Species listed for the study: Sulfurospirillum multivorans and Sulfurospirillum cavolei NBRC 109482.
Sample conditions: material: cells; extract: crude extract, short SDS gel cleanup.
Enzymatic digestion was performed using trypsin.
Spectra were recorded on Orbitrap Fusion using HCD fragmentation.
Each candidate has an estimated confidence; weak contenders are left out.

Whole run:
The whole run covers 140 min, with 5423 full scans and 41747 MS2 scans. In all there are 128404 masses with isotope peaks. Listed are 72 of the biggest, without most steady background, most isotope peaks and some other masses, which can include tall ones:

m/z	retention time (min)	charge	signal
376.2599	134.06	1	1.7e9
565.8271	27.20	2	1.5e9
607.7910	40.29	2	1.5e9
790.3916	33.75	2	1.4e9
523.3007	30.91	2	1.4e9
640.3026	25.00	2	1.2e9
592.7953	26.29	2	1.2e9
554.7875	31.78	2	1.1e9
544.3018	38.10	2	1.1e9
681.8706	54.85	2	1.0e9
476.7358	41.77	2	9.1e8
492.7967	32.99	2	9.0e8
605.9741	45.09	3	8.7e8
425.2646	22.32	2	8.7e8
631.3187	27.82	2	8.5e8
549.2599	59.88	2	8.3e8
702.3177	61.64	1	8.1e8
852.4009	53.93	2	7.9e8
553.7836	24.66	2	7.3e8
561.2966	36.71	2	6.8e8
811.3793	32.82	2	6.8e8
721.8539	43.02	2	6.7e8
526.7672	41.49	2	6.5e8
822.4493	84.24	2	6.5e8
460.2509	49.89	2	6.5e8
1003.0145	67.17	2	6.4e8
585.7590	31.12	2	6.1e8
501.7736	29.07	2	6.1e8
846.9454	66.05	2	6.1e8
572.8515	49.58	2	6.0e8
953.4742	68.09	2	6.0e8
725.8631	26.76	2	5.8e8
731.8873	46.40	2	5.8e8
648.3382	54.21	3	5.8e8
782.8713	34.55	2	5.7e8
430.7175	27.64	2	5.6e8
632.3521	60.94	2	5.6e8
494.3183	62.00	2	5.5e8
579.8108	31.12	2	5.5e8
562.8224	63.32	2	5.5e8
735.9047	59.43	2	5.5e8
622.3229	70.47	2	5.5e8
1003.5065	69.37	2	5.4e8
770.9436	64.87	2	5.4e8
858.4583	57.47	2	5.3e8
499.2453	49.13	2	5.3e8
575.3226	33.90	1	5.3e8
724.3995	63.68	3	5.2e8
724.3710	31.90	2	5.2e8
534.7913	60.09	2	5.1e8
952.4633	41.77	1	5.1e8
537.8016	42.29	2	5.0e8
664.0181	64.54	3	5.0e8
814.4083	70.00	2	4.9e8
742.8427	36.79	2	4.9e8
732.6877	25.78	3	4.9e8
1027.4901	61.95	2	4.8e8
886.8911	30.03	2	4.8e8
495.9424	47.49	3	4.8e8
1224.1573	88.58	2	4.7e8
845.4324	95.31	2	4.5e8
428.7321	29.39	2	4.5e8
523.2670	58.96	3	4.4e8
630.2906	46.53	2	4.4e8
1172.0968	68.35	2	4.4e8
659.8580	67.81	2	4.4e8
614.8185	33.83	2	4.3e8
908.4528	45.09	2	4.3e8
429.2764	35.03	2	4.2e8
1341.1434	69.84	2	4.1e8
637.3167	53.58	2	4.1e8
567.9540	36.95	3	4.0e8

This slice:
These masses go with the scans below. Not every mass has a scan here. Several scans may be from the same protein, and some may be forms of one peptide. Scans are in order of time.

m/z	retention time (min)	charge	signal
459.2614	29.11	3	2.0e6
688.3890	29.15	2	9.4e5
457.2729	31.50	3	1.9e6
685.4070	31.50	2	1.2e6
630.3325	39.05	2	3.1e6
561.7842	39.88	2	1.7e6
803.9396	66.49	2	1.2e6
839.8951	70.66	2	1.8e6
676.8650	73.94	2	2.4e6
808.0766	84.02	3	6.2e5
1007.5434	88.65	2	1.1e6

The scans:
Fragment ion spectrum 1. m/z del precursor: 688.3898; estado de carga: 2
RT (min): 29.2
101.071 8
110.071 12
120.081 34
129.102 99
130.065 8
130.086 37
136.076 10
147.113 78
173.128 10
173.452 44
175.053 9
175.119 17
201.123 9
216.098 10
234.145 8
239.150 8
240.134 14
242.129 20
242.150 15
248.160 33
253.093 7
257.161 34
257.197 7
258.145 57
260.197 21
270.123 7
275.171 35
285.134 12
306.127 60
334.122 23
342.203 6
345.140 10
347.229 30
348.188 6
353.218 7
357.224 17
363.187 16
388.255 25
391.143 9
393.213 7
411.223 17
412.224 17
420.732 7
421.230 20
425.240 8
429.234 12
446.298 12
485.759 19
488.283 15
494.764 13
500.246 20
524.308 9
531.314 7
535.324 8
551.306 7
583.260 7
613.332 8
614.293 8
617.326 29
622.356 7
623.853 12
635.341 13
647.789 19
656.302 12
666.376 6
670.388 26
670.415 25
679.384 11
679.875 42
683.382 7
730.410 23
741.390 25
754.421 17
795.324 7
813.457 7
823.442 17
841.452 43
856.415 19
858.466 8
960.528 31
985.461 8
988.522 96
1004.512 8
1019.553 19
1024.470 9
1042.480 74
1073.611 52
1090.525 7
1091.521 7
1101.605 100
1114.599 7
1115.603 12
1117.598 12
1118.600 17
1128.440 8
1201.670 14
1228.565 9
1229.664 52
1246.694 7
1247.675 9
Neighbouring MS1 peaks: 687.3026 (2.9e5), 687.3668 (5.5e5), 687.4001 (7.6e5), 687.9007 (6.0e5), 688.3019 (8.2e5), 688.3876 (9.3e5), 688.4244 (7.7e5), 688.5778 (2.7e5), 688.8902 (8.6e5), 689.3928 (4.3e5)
Possible sequences: {"VTRPTQASFLQK": "99%"}
What each peak is:
147.113 → y1
275.171 → y2
388.255 → y3
535.324 → y4
622.356 → y5
1019.553 → y9
201.123 → b2
357.224 → b3
683.382 → b6
754.421 → b7
841.452 → b8
421.230 → b8^2
988.522 → b9
494.764 → b9^2
1101.605 → b10
551.306 → b10^2
1229.664 → b11
129.102 → y1-H2O
130.086 → y1-NH3
257.161 → y2-H2O
258.145 → y2-NH3
823.442 → b8-H2O
412.224 → b8-H2O^2
485.759 → b9-H2O^2
173.128 → a2
813.457 → a8
960.528 → a9
1073.611 → a10
1201.670 → a11
679.384 → precursor-H2O^2
679.875 → precursor-NH3^2
242.150 → internal LQ
101.071 → Imm-Q
120.081 → Imm-F

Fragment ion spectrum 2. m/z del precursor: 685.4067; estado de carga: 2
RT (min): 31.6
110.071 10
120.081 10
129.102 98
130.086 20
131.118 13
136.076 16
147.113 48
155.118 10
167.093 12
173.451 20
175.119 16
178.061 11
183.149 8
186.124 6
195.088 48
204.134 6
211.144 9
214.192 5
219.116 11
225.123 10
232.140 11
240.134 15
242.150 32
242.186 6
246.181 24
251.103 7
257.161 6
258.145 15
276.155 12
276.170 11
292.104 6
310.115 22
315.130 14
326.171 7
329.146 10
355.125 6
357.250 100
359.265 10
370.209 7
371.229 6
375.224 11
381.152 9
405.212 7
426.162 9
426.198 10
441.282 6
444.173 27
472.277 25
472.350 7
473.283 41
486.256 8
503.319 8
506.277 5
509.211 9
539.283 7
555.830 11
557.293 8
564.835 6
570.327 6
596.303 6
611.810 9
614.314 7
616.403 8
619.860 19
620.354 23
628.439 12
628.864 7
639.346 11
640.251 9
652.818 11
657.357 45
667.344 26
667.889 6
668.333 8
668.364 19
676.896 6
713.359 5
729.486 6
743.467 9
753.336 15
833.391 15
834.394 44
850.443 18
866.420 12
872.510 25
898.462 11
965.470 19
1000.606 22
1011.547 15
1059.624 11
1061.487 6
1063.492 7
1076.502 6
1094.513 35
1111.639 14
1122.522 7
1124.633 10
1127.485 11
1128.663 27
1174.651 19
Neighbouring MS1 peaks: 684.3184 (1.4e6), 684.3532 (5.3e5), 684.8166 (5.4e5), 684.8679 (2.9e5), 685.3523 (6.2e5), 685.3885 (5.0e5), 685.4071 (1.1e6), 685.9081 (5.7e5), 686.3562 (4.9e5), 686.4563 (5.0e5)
Possible sequences: {"IQQKEDGVLLVK": "99%"}
What each peak is:
147.113 → y1
246.181 → y2
359.265 → y3
472.350 → y4
628.439 → y6
743.467 → y7
872.510 → y8
1000.606 → y9
1128.663 → y10
564.835 → y10^2
628.864 → y11^2
242.150 → b2
370.209 → b3
898.462 → b8
1011.547 → b9
506.277 → b9^2
1124.633 → b10
129.102 → y1-H2O
130.086 → y1-NH3
1111.639 → y10-NH3
555.830 → y10-H2O^2
619.860 → y11-H2O^2
620.354 → y11-NH3^2
225.123 → b2-NH3
676.896 → precursor-NH3^2

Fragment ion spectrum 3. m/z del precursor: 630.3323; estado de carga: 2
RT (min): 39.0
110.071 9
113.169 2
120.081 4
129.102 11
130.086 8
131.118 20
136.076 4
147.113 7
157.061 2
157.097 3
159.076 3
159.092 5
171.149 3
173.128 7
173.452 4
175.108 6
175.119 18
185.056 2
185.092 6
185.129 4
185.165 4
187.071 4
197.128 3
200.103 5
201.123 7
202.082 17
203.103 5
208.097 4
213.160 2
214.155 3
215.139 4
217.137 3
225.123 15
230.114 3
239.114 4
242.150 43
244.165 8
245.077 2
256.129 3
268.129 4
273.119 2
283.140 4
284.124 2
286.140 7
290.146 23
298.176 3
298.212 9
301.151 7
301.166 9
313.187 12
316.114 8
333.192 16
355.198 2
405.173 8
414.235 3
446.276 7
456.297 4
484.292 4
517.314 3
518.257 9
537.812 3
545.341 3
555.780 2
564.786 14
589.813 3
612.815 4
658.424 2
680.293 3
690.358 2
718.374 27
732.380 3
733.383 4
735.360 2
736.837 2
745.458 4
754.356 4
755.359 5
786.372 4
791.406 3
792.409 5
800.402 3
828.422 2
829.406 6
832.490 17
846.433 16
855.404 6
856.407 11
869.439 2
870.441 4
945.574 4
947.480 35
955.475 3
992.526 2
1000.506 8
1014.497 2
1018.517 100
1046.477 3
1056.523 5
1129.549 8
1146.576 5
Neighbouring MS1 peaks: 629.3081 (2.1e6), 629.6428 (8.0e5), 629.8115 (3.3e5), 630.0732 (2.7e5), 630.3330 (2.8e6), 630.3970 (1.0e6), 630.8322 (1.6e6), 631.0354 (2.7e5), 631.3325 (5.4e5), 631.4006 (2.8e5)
Possible sequences: {"IQATQSLLDDR": "99%"}
What each peak is:
175.119 → y1
290.146 → y2
405.173 → y3
518.257 → y4
718.374 → y6
846.433 → y7
947.480 → y8
1018.517 → y9
1146.576 → y10
242.150 → b2
313.187 → b3
414.235 → b4
273.119 → y2-NH3
828.422 → y7-H2O
829.406 → y7-NH3
1000.506 → y9-H2O
1129.549 → y10-NH3
564.786 → y10-H2O^2
225.123 → b2-NH3
214.155 → a2
173.128 → internal SL-CO
200.103 → internal QA
201.123 → internal SL
230.114 → internal TQ
283.140 → internal QAT-H2O
301.151 → internal QAT

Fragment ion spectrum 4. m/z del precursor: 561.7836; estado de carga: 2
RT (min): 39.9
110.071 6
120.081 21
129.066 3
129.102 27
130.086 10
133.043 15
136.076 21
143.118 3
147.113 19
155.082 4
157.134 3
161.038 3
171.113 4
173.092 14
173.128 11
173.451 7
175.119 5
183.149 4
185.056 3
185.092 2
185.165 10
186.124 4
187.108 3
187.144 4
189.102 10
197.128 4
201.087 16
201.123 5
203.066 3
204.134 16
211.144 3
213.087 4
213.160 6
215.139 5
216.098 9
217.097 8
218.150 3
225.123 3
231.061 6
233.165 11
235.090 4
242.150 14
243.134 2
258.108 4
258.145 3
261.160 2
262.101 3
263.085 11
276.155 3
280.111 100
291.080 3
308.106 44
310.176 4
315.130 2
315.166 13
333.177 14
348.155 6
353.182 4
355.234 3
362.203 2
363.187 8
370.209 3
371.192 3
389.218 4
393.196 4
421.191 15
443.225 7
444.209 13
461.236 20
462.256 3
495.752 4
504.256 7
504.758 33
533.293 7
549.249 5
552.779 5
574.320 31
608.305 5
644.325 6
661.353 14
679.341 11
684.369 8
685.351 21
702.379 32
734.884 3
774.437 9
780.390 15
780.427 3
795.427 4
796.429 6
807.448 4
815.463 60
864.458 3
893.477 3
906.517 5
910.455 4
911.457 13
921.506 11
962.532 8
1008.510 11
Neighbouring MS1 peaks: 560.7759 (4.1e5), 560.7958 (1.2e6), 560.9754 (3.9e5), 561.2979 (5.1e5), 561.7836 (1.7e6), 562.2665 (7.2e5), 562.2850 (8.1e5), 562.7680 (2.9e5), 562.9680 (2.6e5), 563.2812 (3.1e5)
Possible sequences: {"C(+57.02)FIQIQEGK": "99%"}
What each peak is:
147.113 → y1
204.134 → y2
333.177 → y3
461.236 → y4
574.320 → y5
702.379 → y6
815.463 → y7
962.532 → y8
308.106 → b2
421.191 → b3
549.249 → b4
129.102 → y1-H2O
130.086 → y1-NH3
186.124 → y2-H2O
187.108 → y2-NH3
315.166 → y3-H2O
443.225 → y4-H2O
444.209 → y4-NH3
684.369 → y6-H2O
685.351 → y6-NH3
644.325 → b5-H2O
133.043 → a1
280.111 → a2
393.196 → a3
552.779 → precursor-H2O^2
233.165 → internal FI-CO
242.150 → internal IQ
258.108 → internal QE
261.160 → internal FI
315.130 → internal QEG
353.182 → internal IQE-H2O
355.234 → internal IQI
370.209 → internal QIQ
371.192 → internal IQE
389.218 → internal FIQ
120.081 → Imm-F
Probably mixed in: DDLTAFNAEK/2 at m/z 562.27, with b2 231.061, y2 276.155, y5 608.305, y6 679.341, y7 780.390, y8 893.477

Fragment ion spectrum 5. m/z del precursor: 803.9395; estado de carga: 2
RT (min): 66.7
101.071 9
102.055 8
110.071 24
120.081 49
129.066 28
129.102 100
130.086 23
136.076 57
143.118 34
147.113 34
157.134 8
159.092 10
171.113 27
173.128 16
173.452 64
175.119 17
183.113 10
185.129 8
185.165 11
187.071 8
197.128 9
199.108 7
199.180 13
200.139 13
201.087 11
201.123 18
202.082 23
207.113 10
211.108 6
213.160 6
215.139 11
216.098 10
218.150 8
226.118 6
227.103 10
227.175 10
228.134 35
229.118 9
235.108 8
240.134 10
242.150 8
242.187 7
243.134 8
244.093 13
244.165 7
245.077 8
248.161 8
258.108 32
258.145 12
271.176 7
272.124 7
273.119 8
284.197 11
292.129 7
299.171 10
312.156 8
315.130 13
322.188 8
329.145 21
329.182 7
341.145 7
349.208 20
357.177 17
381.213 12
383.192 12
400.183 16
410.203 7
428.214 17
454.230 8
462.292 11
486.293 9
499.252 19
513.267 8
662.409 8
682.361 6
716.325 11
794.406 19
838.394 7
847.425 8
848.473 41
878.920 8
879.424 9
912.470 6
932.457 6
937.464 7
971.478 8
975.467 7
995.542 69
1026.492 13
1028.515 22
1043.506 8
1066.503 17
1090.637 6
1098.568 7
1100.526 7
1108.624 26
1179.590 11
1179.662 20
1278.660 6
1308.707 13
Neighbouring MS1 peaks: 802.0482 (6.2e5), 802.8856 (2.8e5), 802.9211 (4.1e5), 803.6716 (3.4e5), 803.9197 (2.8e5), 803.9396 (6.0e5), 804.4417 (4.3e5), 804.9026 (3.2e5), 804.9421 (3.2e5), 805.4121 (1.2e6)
Possible sequences: {"AVGAEAIFGESLITTK": "99%"}
What each peak is:
147.113 → y1
248.161 → y2
349.208 → y3
462.292 → y4
662.409 → y6
848.473 → y8
995.542 → y9
1108.624 → y10
1179.662 → y11
1308.707 → y12
171.113 → b2
228.134 → b3
299.171 → b4
428.214 → b5
499.252 → b6
129.102 → y1-H2O
130.086 → y1-NH3
410.203 → b5-H2O
143.118 → a2
200.139 → a3
271.176 → a4
258.108 → internal GAE
272.124 → internal AEA
329.145 → internal GAEA
357.177 → internal VGAE
102.055 → Imm-E
120.081 → Imm-F

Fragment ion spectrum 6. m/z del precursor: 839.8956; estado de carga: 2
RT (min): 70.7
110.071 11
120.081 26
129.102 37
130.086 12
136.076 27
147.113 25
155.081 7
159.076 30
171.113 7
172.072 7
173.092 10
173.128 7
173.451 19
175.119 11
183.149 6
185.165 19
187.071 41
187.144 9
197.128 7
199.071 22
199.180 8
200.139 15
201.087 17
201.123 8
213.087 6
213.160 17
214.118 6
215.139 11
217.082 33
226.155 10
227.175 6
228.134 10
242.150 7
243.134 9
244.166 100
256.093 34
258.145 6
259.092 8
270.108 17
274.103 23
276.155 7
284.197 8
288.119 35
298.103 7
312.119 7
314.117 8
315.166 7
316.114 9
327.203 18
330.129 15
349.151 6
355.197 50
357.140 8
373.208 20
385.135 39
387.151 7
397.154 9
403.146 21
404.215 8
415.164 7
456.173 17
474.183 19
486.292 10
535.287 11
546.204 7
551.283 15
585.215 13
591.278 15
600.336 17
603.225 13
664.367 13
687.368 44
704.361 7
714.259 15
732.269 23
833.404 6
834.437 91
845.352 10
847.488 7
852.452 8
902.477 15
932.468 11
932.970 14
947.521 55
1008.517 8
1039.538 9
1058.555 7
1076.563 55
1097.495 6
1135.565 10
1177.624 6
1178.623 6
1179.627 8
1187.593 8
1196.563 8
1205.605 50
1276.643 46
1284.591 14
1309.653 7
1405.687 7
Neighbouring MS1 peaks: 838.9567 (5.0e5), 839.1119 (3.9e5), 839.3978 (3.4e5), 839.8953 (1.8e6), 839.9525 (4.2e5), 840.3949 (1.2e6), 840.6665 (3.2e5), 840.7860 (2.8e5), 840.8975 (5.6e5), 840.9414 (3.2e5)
Possible sequences: {"DASEAEEIFSNIEPK": "99%"}
What each peak is:
147.113 → y1
244.166 → y2
373.208 → y3
486.292 → y4
600.336 → y5
687.368 → y6
834.437 → y7
947.521 → y8
1076.563 → y9
1205.605 → y10
1276.643 → y11
1405.687 → y12
187.071 → b2
274.103 → b3
403.146 → b4
474.183 → b5
603.225 → b6
732.269 → b7
845.352 → b8
129.102 → y1-H2O
130.086 → y1-NH3
226.155 → y2-H2O
355.197 → y3-H2O
1058.555 → y9-H2O
1187.593 → y10-H2O
256.093 → b3-H2O
385.135 → b4-H2O
456.173 → b5-H2O
585.215 → b6-H2O
714.259 → b7-H2O
159.076 → a2
173.092 → internal EA-CO
199.071 → internal SE-H2O
200.139 → internal NI-CO
201.087 → internal EA
215.139 → internal EI-CO
217.082 → internal SE
228.134 → internal NI
243.134 → internal EI
259.092 → internal EE
270.108 → internal ASE-H2O
288.119 → internal ASE
312.119 → internal EAE-H2O
315.166 → internal SNI
330.129 → internal EAE
349.151 → internal FSN
120.081 → Imm-F

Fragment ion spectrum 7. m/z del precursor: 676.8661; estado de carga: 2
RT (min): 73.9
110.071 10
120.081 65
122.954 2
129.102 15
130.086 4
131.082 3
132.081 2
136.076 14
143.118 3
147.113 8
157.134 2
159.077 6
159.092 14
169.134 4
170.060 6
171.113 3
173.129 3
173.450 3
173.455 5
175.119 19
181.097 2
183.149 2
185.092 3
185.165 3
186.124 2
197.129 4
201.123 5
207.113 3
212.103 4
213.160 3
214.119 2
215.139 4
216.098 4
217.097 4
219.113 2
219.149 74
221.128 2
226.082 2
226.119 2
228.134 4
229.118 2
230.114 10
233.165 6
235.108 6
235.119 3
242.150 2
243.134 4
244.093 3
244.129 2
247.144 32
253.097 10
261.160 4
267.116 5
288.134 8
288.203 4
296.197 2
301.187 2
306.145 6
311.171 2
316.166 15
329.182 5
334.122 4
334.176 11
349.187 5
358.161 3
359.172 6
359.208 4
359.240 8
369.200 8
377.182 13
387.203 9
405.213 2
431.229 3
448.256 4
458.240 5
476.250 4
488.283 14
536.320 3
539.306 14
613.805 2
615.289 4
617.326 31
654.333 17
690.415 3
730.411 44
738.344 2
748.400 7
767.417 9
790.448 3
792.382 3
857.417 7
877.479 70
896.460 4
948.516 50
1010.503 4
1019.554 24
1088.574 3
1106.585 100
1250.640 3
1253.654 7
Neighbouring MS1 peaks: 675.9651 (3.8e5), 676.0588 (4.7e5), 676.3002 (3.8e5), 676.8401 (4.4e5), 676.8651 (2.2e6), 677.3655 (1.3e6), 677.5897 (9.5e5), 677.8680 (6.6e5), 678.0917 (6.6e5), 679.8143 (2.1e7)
Possible sequences: {"VFSAAFIEEALR": "99%"}
What each peak is:
175.119 → y1
288.203 → y2
359.240 → y3
488.283 → y4
617.326 → y5
730.411 → y6
877.479 → y7
948.516 → y8
1019.554 → y9
1106.585 → y10
1253.654 → y11
247.144 → b2
334.176 → b3
405.213 → b4
476.250 → b5
1088.574 → y10-H2O
316.166 → b3-H2O
387.203 → b4-H2O
458.240 → b5-H2O
219.149 → a2
448.256 → a5
131.082 → internal SA-CO
159.077 → internal SA
207.113 → internal FS-CO
212.103 → internal SAA-H2O
215.139 → internal IE-CO
217.097 → internal FS-H2O
219.113 → internal AF
230.114 → internal SAA
233.165 → internal FI-CO
235.108 → internal FS
243.134 → internal IE
261.160 → internal FI
288.134 → internal FSA-H2O
306.145 → internal FSA
377.182 → internal FSAA
120.081 → Imm-F

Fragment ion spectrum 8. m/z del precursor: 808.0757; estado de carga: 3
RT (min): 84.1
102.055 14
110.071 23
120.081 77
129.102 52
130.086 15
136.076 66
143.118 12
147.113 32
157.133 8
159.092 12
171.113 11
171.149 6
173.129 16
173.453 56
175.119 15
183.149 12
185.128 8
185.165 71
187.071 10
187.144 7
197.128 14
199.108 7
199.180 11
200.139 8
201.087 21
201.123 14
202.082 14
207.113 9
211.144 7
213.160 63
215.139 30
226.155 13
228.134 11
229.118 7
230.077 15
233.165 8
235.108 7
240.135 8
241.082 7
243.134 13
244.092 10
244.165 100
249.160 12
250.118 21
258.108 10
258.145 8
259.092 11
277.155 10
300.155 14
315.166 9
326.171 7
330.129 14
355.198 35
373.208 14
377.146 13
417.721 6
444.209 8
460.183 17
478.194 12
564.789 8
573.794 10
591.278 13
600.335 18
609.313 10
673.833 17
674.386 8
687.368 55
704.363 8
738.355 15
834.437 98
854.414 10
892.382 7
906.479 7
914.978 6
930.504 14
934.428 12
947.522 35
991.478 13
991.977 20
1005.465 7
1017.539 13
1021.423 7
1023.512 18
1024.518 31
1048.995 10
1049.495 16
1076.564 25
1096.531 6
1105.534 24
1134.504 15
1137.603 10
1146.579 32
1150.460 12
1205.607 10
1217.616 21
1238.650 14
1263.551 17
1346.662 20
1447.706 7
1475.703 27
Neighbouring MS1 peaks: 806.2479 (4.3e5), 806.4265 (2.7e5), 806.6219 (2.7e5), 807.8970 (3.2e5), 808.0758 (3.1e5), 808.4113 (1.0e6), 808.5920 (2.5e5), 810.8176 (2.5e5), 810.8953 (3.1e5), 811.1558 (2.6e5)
Compared with scan 6, this peptide measures about 743.43 Da heavier. The peaks in common include that scan's y2, y3, y5, y6, y7, y8, y9 and y10. Shifted by that mass: scan 6's b2 to 930.504 (b8 here), b3 to 1017.539 (b9 here), b4 to 1146.579 (b10 here), b5 to 1217.616 (b11 here), b6 to 1346.662 (b12 here).
Possible sequences: {"VLIDFRDASEAEEIFSNIEPK": "99%"}
What each peak is:
147.113 → y1
244.165 → y2
373.208 → y3
600.335 → y5
687.368 → y6
834.437 → y7
417.721 → y7^2
947.522 → y8
1076.564 → y9
1205.607 → y10
991.478 → y17^2
1048.995 → y18^2
1105.534 → y19^2
213.160 → b2
930.504 → b8
1017.539 → b9
1146.579 → b10
573.794 → b10^2
1217.616 → b11
609.313 → b11^2
1346.662 → b12
673.833 → b12^2
1475.703 → b13
738.355 → b13^2
129.102 → y1-H2O
130.086 → y1-NH3
226.155 → y2-H2O
355.198 → y3-H2O
1096.531 → y19-H2O^2
564.789 → b10-H2O^2
185.165 → a2
1447.706 → a13
187.071 → internal DA
200.139 → internal NI-CO
201.087 → internal EA
201.123 → internal ID-CO
202.082 → internal SN
207.113 → internal FS-CO
215.139 → internal EI-CO
228.134 → internal NI
229.118 → internal ID
235.108 → internal FS
241.082 → internal EE-H2O
243.134 → internal EI
259.092 → internal EE
315.166 → internal SNI
330.129 → internal EAE
444.209 → internal SNIE
102.055 → Imm-E
120.081 → Imm-F
991.977 → y17^2+i
1049.495 → y18^2+i

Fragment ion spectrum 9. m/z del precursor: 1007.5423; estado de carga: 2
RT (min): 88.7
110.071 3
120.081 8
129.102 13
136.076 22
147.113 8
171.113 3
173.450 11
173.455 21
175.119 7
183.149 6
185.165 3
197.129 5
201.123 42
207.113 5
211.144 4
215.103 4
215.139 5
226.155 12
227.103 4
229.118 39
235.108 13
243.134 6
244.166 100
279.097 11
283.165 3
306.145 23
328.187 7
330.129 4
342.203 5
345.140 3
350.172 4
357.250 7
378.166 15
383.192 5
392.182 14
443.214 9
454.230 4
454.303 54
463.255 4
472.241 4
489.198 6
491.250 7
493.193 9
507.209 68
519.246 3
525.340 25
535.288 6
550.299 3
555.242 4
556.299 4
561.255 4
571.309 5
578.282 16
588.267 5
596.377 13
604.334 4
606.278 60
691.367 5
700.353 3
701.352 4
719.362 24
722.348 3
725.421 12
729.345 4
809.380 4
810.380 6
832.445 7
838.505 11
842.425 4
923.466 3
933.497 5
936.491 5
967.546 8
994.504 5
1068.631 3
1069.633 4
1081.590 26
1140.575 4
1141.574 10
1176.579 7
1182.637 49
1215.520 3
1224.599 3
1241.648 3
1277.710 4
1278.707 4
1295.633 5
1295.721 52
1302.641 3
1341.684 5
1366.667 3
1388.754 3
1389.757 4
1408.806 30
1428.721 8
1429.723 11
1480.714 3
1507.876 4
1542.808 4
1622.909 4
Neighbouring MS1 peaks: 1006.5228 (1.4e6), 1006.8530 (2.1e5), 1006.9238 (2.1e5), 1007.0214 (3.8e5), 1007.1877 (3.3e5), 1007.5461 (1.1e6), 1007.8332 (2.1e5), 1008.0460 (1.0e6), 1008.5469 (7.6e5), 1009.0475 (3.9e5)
Possible sequences: {"DIYDVILTNEIEAAPIPK": "99%"}
What each peak is:
147.113 → y1
244.166 → y2
357.250 → y3
454.303 → y4
525.340 → y5
596.377 → y6
725.421 → y7
838.505 → y8
967.546 → y9
1081.590 → y10
1182.637 → y11
1295.721 → y12
1408.806 → y13
1507.876 → y14
1622.909 → y15
229.118 → b2
392.182 → b3
507.209 → b4
606.278 → b5
719.362 → b6
832.445 → b7
933.497 → b8
1176.579 → b10
129.102 → y1-H2O
226.155 → y2-H2O
1277.710 → y12-H2O
489.198 → b4-H2O
588.267 → b5-H2O
701.352 → b6-H2O
201.123 → a2
578.282 → a5
691.367 → a6
183.149 → internal PI-CO
197.129 → internal LT-H2O
211.144 → internal PI
215.103 → internal DV
215.139 → internal LT
243.134 → internal EI
279.097 → internal YD
328.187 → internal DVI
345.140 → internal TNE
378.166 → internal YDV
443.214 → internal EIEA
491.250 → internal IYDV
136.076 → Imm-Y
1278.707 → y12-H2O+i

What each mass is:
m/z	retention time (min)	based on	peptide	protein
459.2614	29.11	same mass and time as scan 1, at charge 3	VTRPTQASFLQK	trmB
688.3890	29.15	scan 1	VTRPTQASFLQK	trmB
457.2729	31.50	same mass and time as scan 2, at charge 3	IQQKEDGVLLVK	trmB
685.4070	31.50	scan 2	IQQKEDGVLLVK	trmB
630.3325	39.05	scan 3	IQATQSLLDDR	nuoB
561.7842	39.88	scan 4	C(+57.02)FIQIQEGK	trmB
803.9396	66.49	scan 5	AVGAEAIFGESLITTK	nuoB
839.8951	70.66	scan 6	DASEAEEIFSNIEPK	trmB
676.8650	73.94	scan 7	VFSAAFIEEALR	trmB
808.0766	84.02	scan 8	VLIDFRDASEAEEIFSNIEPK	trmB
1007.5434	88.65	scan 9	DIYDVILTNEIEAAPIPK	trmB

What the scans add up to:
- Scans 1, 2, 4, 6, 7, 8 and 9: 7 peptides of tRNA (guanine-N(7)-)-methyltransferase (trmB, A0AA86DXJ1). These scans cover residues 49-60, 64-96, 210-221, 278-295 and 354-362 of its 392 residues.
- Scans 3 and 5: 2 peptides of NADH-quinone oxidoreductase subunit B (nuoB, A0AA86AJC4). These scans cover residues 2-17 and 151-161 of its 172 residues.